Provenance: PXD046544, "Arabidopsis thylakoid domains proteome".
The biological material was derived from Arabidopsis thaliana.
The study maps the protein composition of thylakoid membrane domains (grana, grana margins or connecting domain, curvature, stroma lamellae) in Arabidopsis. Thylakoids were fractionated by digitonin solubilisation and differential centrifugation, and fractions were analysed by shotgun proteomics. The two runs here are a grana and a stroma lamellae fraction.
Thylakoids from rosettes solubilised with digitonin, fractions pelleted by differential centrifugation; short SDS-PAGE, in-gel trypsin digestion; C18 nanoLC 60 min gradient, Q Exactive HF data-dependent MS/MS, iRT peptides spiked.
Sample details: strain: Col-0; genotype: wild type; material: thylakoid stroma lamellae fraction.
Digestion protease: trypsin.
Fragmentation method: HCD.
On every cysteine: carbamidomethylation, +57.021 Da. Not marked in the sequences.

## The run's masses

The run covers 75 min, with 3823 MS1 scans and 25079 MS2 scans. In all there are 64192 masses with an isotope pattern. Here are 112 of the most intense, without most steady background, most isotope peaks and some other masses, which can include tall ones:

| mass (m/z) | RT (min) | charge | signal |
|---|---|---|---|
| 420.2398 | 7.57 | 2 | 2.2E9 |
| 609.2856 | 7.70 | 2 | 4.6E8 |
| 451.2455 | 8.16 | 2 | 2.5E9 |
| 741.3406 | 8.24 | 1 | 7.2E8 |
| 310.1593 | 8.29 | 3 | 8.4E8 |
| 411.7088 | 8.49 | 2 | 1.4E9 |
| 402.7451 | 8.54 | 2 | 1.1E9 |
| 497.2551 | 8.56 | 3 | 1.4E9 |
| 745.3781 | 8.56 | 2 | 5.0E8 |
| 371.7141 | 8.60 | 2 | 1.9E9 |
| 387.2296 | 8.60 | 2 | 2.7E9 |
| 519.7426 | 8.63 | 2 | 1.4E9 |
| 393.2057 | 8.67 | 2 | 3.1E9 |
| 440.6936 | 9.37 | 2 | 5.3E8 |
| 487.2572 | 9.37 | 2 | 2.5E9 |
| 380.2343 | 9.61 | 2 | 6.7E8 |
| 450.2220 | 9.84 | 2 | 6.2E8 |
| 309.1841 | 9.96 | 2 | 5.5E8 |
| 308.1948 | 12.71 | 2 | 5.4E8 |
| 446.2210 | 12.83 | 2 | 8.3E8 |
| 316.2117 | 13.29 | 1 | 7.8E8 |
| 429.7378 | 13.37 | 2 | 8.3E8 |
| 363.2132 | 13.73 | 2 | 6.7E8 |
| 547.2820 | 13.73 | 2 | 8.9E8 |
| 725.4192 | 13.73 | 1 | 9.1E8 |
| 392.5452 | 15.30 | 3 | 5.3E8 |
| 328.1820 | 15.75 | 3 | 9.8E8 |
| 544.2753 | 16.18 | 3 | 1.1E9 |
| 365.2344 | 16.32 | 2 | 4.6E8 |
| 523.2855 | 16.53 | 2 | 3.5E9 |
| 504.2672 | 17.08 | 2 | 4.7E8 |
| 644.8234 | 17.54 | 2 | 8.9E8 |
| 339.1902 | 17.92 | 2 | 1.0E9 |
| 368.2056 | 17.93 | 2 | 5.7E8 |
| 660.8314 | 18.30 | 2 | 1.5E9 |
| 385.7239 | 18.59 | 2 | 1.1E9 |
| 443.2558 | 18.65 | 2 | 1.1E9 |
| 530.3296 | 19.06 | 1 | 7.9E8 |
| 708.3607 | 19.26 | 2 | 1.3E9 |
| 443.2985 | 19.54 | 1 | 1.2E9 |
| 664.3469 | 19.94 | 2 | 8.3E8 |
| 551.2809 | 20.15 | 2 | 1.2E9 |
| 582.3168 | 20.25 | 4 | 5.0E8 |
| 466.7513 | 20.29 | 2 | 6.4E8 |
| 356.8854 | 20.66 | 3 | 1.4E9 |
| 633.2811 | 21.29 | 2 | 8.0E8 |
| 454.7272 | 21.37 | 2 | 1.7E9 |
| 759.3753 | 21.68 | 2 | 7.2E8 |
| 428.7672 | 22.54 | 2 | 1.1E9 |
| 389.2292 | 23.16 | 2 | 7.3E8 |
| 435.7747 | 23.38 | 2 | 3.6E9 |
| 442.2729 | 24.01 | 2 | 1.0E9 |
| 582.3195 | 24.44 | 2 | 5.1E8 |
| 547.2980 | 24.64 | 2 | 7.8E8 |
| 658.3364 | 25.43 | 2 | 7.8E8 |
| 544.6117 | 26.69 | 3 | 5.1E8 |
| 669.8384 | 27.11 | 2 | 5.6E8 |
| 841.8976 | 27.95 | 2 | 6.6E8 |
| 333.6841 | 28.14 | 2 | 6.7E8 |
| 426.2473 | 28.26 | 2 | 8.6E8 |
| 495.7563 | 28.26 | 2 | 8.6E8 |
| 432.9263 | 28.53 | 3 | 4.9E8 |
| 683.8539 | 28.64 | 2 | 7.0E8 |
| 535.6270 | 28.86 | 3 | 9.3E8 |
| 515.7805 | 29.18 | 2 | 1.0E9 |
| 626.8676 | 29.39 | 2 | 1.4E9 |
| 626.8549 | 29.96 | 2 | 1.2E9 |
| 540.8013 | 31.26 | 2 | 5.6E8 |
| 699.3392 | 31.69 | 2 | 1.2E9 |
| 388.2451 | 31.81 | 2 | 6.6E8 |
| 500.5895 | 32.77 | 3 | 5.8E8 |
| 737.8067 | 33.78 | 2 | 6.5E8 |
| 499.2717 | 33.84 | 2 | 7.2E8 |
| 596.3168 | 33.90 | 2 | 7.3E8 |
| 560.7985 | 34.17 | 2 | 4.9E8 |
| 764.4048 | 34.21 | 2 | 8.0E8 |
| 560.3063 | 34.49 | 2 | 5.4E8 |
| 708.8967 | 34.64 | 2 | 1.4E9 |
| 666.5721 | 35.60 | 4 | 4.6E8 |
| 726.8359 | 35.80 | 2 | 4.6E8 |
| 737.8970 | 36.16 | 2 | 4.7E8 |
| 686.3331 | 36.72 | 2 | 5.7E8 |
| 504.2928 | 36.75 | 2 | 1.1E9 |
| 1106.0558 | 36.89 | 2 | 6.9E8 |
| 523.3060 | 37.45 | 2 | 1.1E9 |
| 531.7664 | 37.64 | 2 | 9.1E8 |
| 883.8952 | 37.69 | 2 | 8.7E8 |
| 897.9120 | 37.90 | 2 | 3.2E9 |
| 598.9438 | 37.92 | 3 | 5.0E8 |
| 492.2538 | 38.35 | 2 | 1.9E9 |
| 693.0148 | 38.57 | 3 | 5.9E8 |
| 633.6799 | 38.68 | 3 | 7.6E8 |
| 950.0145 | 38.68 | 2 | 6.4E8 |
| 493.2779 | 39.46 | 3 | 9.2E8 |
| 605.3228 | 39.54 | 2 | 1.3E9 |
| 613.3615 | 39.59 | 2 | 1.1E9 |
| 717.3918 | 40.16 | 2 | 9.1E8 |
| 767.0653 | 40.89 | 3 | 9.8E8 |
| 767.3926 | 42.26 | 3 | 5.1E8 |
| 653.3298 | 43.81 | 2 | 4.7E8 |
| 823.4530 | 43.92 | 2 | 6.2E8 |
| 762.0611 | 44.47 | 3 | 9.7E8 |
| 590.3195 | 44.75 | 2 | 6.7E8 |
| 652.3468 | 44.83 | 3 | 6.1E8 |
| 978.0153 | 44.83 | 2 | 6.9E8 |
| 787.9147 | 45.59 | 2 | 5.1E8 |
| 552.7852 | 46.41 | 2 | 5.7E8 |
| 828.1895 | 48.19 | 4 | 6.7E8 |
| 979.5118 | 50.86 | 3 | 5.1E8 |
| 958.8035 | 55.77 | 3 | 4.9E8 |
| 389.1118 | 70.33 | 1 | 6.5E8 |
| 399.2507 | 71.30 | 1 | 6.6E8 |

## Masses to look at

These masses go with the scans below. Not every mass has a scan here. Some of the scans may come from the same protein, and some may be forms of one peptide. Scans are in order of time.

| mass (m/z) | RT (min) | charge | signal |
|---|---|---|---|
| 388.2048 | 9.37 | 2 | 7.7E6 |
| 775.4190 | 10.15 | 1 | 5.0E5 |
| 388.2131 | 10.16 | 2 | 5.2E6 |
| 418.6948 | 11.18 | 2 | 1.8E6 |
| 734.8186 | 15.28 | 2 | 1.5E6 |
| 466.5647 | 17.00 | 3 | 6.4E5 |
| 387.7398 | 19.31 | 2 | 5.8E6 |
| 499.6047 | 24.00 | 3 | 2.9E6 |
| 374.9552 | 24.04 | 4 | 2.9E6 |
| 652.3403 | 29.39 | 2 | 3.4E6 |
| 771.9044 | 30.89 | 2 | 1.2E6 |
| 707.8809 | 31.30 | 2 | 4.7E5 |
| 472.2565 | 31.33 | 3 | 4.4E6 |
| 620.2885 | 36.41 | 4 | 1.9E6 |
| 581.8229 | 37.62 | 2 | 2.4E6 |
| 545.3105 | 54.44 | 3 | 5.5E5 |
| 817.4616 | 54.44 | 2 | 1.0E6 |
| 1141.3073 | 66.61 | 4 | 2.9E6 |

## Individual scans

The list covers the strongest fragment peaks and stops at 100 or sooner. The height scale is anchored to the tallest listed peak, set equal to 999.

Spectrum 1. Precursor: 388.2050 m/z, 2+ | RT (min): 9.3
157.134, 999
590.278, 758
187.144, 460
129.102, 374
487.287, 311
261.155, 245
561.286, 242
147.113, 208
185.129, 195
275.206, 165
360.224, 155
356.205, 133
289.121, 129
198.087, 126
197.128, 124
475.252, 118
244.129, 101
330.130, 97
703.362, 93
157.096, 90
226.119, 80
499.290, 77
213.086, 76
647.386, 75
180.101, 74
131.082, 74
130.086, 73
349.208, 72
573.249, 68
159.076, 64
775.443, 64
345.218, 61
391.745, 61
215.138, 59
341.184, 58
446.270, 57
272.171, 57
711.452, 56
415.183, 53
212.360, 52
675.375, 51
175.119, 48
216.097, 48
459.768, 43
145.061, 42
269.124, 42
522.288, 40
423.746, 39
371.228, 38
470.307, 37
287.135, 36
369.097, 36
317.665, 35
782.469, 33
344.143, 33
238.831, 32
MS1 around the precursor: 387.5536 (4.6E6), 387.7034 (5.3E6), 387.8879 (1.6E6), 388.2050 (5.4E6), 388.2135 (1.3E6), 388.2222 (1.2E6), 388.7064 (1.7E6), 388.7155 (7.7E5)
Assignments: {"147.113": "y_1", "261.155": "y_2", "360.224": "y_3", "475.252": "y_4", "590.278": "y_5", "703.362": "y_6", "185.129": "b_2", "415.183": "b_4", "129.102": "y_1-18", "130.086": "y_1-17", "244.129": "y_2-17", "573.249": "y_5-17", "157.134": "a_2", "330.130": "DDV internal", "344.143": "LDD internal"}
Possible identities:
  ALDDVNK isolated at M+1 [99%]

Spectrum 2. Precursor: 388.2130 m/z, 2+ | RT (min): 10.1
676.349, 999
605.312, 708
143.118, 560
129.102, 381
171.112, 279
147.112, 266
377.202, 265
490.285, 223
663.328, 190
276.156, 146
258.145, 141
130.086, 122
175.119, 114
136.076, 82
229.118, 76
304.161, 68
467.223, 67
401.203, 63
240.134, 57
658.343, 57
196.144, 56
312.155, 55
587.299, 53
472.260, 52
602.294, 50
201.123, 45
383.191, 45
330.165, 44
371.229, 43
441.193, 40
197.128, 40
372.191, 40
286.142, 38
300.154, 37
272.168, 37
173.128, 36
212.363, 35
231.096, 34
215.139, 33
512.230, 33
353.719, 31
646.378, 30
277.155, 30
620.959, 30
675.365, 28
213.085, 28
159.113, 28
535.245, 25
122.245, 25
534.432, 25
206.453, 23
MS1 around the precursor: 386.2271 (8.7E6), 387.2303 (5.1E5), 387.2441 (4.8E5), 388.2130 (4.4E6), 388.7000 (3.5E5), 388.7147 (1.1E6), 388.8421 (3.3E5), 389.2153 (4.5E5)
Assignments: {"147.112": "y_1", "276.156": "y_2", "377.202": "y_3", "490.285": "y_4", "605.312": "y_5", "676.349": "y_6", "171.112": "b_2", "286.142": "b_3", "129.102": "y_1-18", "130.086": "y_1-17", "587.299": "y_5-18", "658.343": "y_6-18", "330.165": "y_6-17^2", "143.118": "a_2", "258.145": "a_3", "197.128": "LT-18 internal", "201.123": "DL-28 internal", "213.085": "TE-18 internal", "215.139": "LT internal", "229.118": "DL internal", "231.096": "TE internal", "300.154": "ADL internal", "401.203": "ADLT internal"}
Possible identities:
  VADLTEK [98%]

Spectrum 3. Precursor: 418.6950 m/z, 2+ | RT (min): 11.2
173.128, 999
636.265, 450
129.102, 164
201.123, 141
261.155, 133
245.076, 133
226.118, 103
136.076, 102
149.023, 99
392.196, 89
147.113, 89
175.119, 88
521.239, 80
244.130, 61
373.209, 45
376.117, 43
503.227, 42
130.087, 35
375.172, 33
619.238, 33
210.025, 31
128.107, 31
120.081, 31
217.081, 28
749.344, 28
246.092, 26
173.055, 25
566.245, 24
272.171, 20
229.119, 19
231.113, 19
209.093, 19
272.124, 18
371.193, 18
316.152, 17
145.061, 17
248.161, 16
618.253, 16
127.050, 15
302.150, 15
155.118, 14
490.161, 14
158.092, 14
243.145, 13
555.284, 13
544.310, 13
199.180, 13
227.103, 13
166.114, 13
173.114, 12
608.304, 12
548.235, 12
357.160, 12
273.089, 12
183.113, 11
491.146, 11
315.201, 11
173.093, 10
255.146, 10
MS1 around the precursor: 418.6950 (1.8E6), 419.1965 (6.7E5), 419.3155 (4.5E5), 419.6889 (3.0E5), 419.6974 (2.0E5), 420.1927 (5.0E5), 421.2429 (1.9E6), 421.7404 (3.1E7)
Assignments: {"147.113": "y_1", "261.155": "y_2", "392.196": "y_3", "521.239": "y_4", "636.265": "y_5", "749.344": "y_6", "201.123": "b_2", "316.152": "b_3", "129.102": "y_1-18", "130.087": "y_1-17", "243.145": "y_2-18", "244.130": "y_2-17", "503.227": "y_4-18", "618.253": "y_5-18", "619.238": "y_5-17", "183.113": "b_2-18", "173.128": "a_2", "217.081": "DE-28 internal", "229.119": "LD internal", "245.076": "DE internal", "246.092": "MN internal", "376.117": "DEM internal", "490.161": "DEMN internal"}
Possible identities:
  SLDEMNK [99%]

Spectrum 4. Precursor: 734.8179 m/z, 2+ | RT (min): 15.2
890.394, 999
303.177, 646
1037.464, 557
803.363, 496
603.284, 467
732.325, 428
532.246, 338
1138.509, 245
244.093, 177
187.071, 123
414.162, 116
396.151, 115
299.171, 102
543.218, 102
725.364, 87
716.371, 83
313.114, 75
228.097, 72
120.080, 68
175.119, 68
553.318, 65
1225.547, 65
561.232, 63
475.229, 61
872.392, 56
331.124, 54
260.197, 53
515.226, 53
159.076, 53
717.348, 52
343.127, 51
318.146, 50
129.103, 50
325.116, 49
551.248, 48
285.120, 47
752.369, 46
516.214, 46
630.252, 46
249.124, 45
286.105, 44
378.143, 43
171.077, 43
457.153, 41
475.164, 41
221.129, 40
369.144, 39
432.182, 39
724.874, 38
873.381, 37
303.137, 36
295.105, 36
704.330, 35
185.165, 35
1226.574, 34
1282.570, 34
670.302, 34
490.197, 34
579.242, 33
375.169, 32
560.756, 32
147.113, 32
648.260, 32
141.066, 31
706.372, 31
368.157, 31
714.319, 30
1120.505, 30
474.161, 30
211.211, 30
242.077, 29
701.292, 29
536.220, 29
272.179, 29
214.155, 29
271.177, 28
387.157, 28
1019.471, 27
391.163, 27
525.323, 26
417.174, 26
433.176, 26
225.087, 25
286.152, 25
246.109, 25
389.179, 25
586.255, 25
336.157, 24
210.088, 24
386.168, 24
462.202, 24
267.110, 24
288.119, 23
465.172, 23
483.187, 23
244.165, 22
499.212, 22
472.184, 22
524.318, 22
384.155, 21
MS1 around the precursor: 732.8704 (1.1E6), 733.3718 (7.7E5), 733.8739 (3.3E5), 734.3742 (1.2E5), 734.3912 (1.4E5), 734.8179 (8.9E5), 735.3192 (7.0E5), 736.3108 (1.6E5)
Assignments: {"175.119": "y_1", "303.177": "y_2", "475.229": "y_4", "532.246": "y_5", "603.284": "y_6", "732.325": "y_7", "803.363": "y_8", "890.394": "y_9", "1037.464": "y_10", "1138.509": "y_11", "1225.547": "y_12", "1282.570": "y_13", "187.071": "b_2", "244.093": "b_3", "331.124": "b_4", "579.242": "b_6", "286.152": "y_2-17", "586.255": "y_6-17", "714.319": "y_7-18", "872.392": "y_9-18", "1120.505": "y_11-18", "560.756": "y_11-18^2", "313.114": "b_4-18", "414.162": "b_5-18", "561.232": "b_6-18", "648.260": "b_7-18", "159.076": "a_2", "551.248": "a_6", "221.129": "TF-28 internal", "228.097": "GST-18 internal", "246.109": "GST internal", "249.124": "TF internal", "288.119": "SAE internal", "318.146": "STF-18 internal", "336.157": "STF internal", "120.080": "imm F"}
Possible identities:
  ADGSTFSAEAGGDQR [99%]

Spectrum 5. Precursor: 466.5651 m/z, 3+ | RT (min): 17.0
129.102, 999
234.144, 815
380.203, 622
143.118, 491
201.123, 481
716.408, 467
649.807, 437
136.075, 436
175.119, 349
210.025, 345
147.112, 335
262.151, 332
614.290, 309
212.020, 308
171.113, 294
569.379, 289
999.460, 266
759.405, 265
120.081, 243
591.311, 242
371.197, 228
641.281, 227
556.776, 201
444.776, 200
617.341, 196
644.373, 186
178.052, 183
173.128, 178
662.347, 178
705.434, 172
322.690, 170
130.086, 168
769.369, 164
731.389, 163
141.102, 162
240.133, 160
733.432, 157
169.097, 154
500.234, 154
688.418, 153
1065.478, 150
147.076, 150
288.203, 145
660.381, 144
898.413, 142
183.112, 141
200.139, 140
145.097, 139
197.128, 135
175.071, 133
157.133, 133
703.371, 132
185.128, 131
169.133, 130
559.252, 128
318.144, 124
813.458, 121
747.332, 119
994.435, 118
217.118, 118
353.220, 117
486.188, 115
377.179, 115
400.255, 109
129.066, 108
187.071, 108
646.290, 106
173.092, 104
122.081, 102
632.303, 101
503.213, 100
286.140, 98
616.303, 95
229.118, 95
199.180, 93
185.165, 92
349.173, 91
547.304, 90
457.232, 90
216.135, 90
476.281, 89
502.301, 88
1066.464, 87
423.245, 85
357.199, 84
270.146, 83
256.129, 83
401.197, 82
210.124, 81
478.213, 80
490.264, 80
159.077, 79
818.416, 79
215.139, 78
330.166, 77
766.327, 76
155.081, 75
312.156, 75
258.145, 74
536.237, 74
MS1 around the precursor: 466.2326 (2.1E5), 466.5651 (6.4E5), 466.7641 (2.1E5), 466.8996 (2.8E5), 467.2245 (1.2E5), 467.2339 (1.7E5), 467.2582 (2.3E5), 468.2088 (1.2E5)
Relative to scan 2, the neutral mass is about 622.26 Da heavier. Recurring here: scan 2's b_2, b_3 and y_1. Moved by the same mass: scan 2's y_2 to 898.413 (y_7 here), y_3 to 999.460 (y_8 here).
Assignments: {"147.112": "y_1", "234.144": "y_2", "349.173": "y_3", "478.213": "y_4", "641.281": "y_5", "769.369": "y_6", "898.413": "y_7", "999.460": "y_8", "500.234": "y_8^2", "556.776": "y_9^2", "614.290": "y_10^2", "649.807": "y_11^2", "171.113": "b_2", "286.140": "b_3", "129.102": "y_1-18", "130.086": "y_1-17", "216.135": "y_2-18", "217.118": "y_2-17", "143.118": "a_2", "258.145": "a_3", "312.156": "DLT-18 internal", "330.166": "DLT internal", "536.237": "KYED internal", "136.075": "imm Y"}
Possible identities:
  VADLTEKYEDSK [99%]

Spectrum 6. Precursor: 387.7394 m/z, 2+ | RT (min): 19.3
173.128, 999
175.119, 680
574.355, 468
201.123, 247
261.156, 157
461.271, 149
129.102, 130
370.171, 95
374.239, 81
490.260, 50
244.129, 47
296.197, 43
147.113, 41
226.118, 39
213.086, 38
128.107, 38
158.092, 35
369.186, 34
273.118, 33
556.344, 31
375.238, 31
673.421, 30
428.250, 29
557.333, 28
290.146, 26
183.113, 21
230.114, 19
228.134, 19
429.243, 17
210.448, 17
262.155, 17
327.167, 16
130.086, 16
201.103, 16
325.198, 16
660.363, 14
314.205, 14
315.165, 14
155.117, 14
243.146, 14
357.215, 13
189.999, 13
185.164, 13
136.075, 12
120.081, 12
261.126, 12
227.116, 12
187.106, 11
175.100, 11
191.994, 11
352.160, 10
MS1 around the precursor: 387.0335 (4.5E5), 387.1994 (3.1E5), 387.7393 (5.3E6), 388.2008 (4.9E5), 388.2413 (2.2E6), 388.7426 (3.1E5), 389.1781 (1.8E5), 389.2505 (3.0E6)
Assignments: {"147.113": "y_1", "261.156": "y_2", "374.239": "y_3", "461.271": "y_4", "574.355": "y_5", "673.421": "y_6", "201.123": "b_2", "314.205": "b_3", "129.102": "y_1-18", "130.086": "y_1-17", "243.146": "y_2-18", "244.129": "y_2-17", "357.215": "y_3-17", "556.344": "y_5-18", "557.333": "y_5-17", "183.113": "b_2-18", "296.197": "b_3-18", "173.128": "a_2", "228.134": "LN internal", "315.165": "SLN internal", "428.250": "LSLN internal"}
Possible identities:
  TVLSLNK [99%]

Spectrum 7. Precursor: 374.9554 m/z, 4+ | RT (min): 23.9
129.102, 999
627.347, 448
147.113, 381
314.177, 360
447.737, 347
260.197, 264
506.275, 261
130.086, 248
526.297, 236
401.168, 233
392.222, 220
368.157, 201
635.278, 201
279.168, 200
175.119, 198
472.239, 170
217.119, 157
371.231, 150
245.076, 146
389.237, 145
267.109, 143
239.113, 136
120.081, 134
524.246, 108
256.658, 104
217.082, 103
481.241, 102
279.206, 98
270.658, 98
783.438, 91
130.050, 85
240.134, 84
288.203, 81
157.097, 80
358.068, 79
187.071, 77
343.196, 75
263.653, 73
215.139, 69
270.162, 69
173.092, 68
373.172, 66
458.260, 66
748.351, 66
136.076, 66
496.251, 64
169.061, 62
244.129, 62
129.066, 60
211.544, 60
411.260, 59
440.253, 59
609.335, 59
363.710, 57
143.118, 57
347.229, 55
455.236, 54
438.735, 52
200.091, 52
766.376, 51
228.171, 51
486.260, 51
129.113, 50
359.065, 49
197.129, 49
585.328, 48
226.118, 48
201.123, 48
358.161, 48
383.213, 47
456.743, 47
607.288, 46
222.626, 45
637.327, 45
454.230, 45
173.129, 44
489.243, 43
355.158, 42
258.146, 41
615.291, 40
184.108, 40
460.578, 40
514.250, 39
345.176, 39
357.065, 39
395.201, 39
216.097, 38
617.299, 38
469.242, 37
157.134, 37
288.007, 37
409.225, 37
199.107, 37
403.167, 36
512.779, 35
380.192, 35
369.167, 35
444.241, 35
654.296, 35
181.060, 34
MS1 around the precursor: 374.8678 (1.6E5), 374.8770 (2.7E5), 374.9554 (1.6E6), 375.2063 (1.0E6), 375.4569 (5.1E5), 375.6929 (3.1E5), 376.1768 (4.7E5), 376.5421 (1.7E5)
Assignments: {"147.113": "y_1", "260.197": "y_2", "389.237": "y_3", "526.297": "y_4", "263.653": "y_4^2", "627.347": "y_5", "314.177": "y_5^2", "363.710": "y_6^2", "783.438": "y_7", "392.222": "y_7^2", "456.743": "y_8^2", "228.171": "b_2", "343.196": "b_3", "472.239": "b_4", "585.328": "b_5", "486.260": "b_9^2", "129.102": "y_1-18", "130.086": "y_1-17", "371.231": "y_3-18", "609.335": "y_5-18", "383.213": "y_7-18^2", "447.737": "y_8-18^2", "454.230": "b_4-18", "240.134": "GVT-18 internal", "258.146": "GVT internal", "355.158": "KDE-18 internal", "358.161": "DEL internal", "368.157": "THE internal", "373.172": "KDE internal", "380.192": "HEL internal", "395.201": "GVTH internal", "481.241": "THEL internal"}
Possible identities:
  VKDELEGVTHELK [99%]

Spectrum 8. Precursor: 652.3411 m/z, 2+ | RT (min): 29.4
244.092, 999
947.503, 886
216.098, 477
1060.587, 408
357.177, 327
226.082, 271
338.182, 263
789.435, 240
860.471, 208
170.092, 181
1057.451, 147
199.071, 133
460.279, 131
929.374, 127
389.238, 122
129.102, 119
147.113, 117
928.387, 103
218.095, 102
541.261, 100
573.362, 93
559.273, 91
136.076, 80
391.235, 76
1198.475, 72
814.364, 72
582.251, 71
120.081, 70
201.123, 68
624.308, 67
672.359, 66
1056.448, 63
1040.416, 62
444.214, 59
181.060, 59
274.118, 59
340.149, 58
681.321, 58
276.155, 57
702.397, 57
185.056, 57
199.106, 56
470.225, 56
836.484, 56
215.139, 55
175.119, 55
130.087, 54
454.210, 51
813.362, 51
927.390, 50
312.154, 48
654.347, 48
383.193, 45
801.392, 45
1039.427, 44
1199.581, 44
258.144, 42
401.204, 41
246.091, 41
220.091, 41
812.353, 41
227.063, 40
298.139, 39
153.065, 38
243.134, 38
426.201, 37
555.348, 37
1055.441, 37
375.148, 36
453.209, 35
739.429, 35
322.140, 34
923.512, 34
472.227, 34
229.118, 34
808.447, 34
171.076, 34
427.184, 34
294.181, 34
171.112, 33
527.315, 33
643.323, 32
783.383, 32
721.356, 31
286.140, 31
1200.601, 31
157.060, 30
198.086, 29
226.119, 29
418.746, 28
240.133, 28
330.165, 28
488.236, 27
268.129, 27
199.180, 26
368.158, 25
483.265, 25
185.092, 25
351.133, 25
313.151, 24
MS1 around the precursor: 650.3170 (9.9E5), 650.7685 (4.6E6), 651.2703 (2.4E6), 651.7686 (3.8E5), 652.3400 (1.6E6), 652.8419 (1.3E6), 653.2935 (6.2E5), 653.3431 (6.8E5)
Assignments: {"147.113": "y_1", "276.155": "y_2", "389.238": "y_3", "460.279": "y_4", "573.362": "y_5", "702.397": "y_6", "789.435": "y_7", "860.471": "y_8", "947.503": "y_9", "1060.587": "y_10", "244.092": "b_2", "357.177": "b_3", "129.102": "y_1-18", "130.087": "y_1-17", "258.144": "y_2-18", "555.348": "y_5-18", "226.082": "b_2-18", "227.063": "b_2-17", "340.149": "b_3-17", "426.201": "b_4-18", "427.184": "b_4-17", "216.098": "a_2", "201.123": "IS internal", "215.139": "EI-28 internal", "243.134": "EI internal", "312.154": "EIS-18 internal", "330.165": "EIS internal", "375.148": "SASE internal", "401.204": "EISA internal"}
Possible identities:
  NEISASELALEK [99%]
Likely also present: NMQDMVEDYR/2 at m/z 650.77, with y_1 175.119, b_2 246.091, y_2 338.182, y_3 453.209, y_4 582.251, y_5 681.321, y_7 927.390, y_8 1055.441

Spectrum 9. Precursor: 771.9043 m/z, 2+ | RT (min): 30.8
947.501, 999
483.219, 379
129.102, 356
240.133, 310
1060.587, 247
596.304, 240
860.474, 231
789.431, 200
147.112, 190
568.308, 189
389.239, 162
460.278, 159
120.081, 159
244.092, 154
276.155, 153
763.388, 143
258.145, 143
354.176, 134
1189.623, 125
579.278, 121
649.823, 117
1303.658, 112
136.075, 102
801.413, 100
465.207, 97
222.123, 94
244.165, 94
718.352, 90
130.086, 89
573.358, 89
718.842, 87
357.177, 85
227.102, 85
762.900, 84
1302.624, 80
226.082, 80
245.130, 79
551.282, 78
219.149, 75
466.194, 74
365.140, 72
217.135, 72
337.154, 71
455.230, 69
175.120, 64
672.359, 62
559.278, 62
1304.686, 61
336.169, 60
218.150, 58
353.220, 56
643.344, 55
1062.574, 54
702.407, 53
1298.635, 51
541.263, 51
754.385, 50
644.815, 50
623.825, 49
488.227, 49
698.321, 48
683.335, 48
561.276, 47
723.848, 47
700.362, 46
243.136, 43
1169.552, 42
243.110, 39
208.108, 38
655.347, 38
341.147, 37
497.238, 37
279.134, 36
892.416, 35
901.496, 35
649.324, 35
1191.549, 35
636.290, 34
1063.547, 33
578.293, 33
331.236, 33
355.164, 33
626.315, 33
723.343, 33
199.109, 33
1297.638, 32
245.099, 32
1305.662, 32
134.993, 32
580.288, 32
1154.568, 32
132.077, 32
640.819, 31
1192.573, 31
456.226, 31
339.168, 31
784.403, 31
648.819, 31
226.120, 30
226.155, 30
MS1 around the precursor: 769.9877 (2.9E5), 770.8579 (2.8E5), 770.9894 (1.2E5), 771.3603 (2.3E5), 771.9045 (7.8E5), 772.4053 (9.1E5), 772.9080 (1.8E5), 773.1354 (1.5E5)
Compared with scan 8, the neutral mass is about 239.13 Da heavier. Recurring here: that scan's y_3, y_4, y_5, y_6, y_7, y_8, y_9 and y_10. Moved by the same mass: scan 8's b_2 to 483.219 (b_4 here), b_3 to 596.304 (b_5 here).
Assignments: {"147.112": "y_1", "276.155": "y_2", "389.239": "y_3", "460.278": "y_4", "573.358": "y_5", "702.407": "y_6", "789.431": "y_7", "860.474": "y_8", "947.501": "y_9", "1060.587": "y_10", "1189.623": "y_11", "1303.658": "y_12", "240.133": "b_2", "354.176": "b_3", "483.219": "b_4", "596.304": "b_5", "683.335": "b_6", "1154.568": "b_11", "129.102": "y_1-18", "130.086": "y_1-17", "258.145": "y_2-18", "222.123": "b_2-18", "336.169": "b_3-18", "337.154": "b_3-17", "465.207": "b_4-18", "466.194": "b_4-17", "578.293": "b_5-18", "579.278": "b_5-17", "568.308": "a_5", "762.900": "parent-18^2", "763.388": "parent-17^2", "226.082": "NE-18 internal", "243.136": "EI internal", "244.092": "NE internal", "339.168": "NEI-18 internal", "357.177": "NEI internal"}
Possible identities:
  [Gln->pyro-Glu]-QKNEISASELALEK [99%]

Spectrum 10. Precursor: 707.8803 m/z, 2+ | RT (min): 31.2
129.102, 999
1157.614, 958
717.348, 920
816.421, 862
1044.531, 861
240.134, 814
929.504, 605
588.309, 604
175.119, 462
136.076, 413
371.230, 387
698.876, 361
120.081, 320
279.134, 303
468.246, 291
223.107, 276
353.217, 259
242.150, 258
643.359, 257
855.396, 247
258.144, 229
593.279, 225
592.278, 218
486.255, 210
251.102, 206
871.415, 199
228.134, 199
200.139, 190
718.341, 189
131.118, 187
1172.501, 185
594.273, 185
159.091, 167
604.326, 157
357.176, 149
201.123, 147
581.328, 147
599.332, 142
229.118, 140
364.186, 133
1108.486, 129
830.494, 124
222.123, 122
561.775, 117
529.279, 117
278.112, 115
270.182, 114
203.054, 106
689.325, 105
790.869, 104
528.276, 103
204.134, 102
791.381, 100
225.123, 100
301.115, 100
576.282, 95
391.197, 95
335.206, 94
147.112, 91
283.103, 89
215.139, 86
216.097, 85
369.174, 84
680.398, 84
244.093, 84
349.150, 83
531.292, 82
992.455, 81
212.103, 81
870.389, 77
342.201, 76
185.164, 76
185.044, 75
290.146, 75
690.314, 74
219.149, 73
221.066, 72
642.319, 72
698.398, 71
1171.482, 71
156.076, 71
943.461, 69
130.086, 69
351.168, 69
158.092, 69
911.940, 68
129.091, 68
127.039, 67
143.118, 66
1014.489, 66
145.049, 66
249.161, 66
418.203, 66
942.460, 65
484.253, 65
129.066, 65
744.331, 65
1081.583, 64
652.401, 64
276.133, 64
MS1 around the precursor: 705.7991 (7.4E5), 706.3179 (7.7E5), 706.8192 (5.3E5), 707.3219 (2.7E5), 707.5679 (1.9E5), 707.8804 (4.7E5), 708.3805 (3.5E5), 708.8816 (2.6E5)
Assignments: {"175.119": "y_1", "290.146": "y_2", "418.203": "y_3", "531.292": "y_4", "588.309": "y_5", "717.348": "y_6", "816.421": "y_7", "929.504": "y_8", "1044.531": "y_9", "1157.614": "y_10", "643.359": "y_11^2", "258.144": "b_2", "371.230": "b_3", "486.255": "b_4", "599.332": "b_5", "158.092": "y_1-17", "240.134": "b_2-18", "353.217": "b_3-18", "468.246": "b_4-18", "581.328": "b_5-18", "680.398": "b_6-18", "698.876": "parent-18^2", "201.123": "LD-28 internal", "216.097": "QD-28 internal", "229.118": "LD internal", "242.150": "LQ internal", "244.093": "QD internal", "342.201": "LDL internal", "357.176": "LQD internal"}
Possible identities:
  EKLDLVEGLQDR [99%]

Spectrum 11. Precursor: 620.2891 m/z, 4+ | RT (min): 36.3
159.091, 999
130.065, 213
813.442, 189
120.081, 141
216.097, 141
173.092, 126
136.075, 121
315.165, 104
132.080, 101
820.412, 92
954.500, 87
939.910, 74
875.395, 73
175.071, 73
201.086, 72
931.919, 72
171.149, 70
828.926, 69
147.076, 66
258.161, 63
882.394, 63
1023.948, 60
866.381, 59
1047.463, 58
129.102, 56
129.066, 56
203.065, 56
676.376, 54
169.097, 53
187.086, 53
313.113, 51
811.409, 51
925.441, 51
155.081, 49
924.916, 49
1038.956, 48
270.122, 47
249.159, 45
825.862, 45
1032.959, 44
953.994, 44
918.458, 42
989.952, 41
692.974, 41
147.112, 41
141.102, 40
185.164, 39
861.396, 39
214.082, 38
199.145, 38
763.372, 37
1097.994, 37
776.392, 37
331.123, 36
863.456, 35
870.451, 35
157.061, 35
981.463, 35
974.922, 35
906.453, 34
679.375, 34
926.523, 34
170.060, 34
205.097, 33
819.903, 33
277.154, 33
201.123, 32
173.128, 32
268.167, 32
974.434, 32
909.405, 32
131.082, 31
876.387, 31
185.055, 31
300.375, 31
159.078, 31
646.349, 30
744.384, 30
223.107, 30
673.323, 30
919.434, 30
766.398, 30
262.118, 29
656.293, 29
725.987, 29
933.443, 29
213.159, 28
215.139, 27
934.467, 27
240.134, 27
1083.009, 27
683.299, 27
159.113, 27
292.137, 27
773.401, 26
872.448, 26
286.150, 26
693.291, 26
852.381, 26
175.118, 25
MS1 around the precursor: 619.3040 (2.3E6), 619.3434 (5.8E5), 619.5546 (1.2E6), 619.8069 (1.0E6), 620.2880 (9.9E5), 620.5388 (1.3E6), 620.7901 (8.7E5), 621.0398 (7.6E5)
Assignments: none made
Possible identities: unassigned

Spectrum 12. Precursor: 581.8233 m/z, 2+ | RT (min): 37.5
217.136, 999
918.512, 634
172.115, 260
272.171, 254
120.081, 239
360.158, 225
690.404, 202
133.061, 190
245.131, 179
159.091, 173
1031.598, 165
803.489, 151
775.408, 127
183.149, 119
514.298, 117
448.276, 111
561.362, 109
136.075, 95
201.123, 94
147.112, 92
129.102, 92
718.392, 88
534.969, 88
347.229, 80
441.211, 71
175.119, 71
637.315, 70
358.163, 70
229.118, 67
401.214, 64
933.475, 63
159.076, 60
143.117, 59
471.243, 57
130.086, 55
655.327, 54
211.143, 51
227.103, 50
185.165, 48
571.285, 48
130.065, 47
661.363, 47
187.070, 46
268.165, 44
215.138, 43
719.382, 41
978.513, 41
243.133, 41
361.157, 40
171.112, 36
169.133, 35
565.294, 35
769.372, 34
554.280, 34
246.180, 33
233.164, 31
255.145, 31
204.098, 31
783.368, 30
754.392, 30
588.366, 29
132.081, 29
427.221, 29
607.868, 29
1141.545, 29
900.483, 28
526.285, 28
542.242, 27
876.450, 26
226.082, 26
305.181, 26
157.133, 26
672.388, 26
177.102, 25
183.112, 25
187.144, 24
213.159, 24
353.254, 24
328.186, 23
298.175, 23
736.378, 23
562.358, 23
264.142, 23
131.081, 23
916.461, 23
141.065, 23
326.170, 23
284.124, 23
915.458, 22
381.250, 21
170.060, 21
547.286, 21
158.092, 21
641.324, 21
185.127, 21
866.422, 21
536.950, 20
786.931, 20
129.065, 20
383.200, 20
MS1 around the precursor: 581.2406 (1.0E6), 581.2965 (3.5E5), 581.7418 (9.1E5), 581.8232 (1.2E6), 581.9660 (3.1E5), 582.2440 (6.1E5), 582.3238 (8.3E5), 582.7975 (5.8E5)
Assignments: {"147.112": "y_1", "246.180": "y_2", "347.229": "y_3", "448.276": "y_4", "561.362": "y_5", "690.404": "y_6", "803.489": "y_7", "918.512": "y_8", "1031.598": "y_9", "245.131": "b_2", "360.158": "b_3", "129.102": "y_1-18", "130.086": "y_1-17", "672.388": "y_6-18", "217.136": "a_2", "183.112": "TV-18 internal", "187.144": "LT-28 internal", "201.123": "TV internal", "215.138": "LT internal", "229.118": "LD internal", "243.133": "IE internal", "358.163": "DIE internal", "471.243": "LDIE internal"}
Possible identities:
  MLDIELTTVK [99%]

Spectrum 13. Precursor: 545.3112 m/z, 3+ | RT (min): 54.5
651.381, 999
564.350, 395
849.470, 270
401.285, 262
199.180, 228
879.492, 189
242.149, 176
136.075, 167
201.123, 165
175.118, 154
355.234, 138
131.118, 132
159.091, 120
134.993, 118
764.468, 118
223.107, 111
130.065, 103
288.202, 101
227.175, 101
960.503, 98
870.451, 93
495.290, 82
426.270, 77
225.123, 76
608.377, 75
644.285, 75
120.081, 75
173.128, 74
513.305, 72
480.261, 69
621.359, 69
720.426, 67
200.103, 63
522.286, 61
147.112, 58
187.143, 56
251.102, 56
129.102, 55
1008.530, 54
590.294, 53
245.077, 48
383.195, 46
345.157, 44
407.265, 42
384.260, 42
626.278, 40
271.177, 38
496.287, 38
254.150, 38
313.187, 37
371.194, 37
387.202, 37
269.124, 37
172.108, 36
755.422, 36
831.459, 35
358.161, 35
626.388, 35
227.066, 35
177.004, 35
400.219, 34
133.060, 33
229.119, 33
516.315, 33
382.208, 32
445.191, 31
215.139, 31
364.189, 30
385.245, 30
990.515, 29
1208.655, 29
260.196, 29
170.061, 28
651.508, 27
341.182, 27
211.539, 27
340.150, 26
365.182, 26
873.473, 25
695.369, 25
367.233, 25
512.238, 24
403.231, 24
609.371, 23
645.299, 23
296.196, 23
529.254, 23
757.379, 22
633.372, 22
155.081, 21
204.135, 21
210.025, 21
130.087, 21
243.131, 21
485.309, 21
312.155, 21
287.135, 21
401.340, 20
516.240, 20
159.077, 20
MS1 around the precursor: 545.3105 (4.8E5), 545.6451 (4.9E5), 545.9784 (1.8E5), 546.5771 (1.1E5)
Assignments: {"175.118": "y_1", "288.202": "y_2", "401.285": "y_3", "564.350": "y_4", "651.381": "y_5", "764.468": "y_6", "879.492": "y_7", "1008.530": "y_8", "1208.655": "y_10", "227.175": "b_2", "355.234": "b_3", "426.270": "b_4", "513.305": "b_5", "626.388": "b_6", "755.422": "b_7", "870.451": "b_8", "271.177": "y_2-17", "384.260": "y_3-17", "633.372": "y_5-18", "990.515": "y_8-18", "695.369": "y_12-18^2", "495.290": "b_5-18", "608.377": "b_6-18", "199.180": "a_2", "485.309": "a_5", "159.077": "AS internal", "172.108": "QA-28 internal", "173.128": "SL-28 internal", "200.103": "QA internal", "201.123": "SL internal", "223.107": "SY-28 internal", "227.066": "ED-18 internal", "229.119": "DI internal", "242.149": "IQ internal", "245.077": "ED internal", "251.102": "SY internal", "269.124": "QAS-18 internal", "287.135": "QAS internal", "313.187": "IQA internal", "340.150": "LED-18 internal", "358.161": "LED internal", "364.189": "ISY internal", "400.219": "IQAS internal", "445.191": "SLED internal", "136.075": "imm Y"}
Possible identities:
  IIQASLEDISYLLR [99%]

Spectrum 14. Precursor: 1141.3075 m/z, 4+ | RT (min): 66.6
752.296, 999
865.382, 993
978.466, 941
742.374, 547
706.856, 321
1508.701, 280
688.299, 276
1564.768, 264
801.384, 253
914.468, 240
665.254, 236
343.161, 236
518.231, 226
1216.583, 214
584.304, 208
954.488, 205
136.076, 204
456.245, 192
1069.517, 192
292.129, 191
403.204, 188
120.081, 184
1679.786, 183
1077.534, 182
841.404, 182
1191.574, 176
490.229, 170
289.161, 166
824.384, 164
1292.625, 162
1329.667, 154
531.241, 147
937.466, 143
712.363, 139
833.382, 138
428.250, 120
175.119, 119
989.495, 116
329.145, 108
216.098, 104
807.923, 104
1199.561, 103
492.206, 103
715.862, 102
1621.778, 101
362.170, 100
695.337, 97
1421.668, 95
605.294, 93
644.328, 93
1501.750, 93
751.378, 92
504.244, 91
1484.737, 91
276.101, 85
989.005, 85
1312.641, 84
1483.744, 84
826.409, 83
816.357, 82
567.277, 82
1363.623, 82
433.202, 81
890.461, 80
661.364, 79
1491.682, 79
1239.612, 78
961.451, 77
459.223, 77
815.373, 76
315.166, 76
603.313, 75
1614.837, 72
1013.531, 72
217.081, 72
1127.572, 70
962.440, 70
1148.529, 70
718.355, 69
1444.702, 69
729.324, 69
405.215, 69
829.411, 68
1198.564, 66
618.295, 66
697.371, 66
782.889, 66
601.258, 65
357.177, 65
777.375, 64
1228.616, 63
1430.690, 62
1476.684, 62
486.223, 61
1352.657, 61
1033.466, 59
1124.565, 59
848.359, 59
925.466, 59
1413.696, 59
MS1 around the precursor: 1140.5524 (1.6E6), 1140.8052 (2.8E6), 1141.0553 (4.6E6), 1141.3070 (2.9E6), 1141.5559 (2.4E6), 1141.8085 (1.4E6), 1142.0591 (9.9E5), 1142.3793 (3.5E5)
Assignments: {"175.119": "y_1", "289.161": "y_2", "403.204": "y_3", "518.231": "y_4", "752.296": "y_6", "865.382": "y_7", "1077.534": "y_9", "688.299": "y_6-64", "801.384": "y_7-64", "848.359": "y_7-17", "1013.531": "y_9-64", "1363.623": "y_12-17", "120.081": "imm F", "136.076": "imm Y"}
Possible identities:
  VDSLTDEIKFFKCLYEGEITQIQSHISDTSIVLSM[Oxidation]DNNR [60%]

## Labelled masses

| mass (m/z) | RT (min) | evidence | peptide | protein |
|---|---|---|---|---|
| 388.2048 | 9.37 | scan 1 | ALDDVNK isolated at M+1 | MFP1 |
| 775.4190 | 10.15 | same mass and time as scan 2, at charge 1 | VADLTEK | MFP1 |
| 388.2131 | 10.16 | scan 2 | VADLTEK | MFP1 |
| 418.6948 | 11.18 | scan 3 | SLDEMNK | MFP1 |
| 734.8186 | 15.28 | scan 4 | ADGSTFSAEAGGDQR | CYP37 |
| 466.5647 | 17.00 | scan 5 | VADLTEKYEDSK | MFP1 |
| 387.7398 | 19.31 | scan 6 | TVLSLNK | MFP1 |
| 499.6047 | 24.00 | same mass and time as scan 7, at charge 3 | VKDELEGVTHELK | MFP1 |
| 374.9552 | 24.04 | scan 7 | VKDELEGVTHELK | MFP1 |
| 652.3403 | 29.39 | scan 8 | NEISASELALEK | MFP1 |
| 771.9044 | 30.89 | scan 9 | [Gln->pyro-Glu]-QKNEISASELALEK | MFP1 |
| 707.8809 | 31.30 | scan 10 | EKLDLVEGLQDR | MFP1 |
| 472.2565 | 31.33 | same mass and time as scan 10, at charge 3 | EKLDLVEGLQDR | MFP1 |
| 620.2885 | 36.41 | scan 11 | unknown | - |
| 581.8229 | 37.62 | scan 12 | MLDIELTTVK | MFP1 |
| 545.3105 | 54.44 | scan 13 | IIQASLEDISYLLR | CYP37 |
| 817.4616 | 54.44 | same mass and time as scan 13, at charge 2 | IIQASLEDISYLLR | CYP37 |
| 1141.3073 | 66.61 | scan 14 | VDSLTDEIKFFKCLYEGEITQIQSHISDTSIVLSM[Oxidation]DNNR (uncertain) | - |

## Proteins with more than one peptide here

- Scans 1, 2, 3, 5, 6, 7, 8, 9, 10 and 12: 10 peptides of MAR-binding filament-like protein 1 (MFP1, Q9LW85). These scans cover residues 259-270, 404-410, 415-426, 428-437, 501-514, 520-532, 565-571 and 600-606 of its 726 residues.
- Scans 4 and 13: 2 peptides of Peptidyl-prolyl cis-trans isomerase CYP37, chloroplastic (CYP37, P82869). These scans cover residues 143-156 and 274-288 of its 466 residues.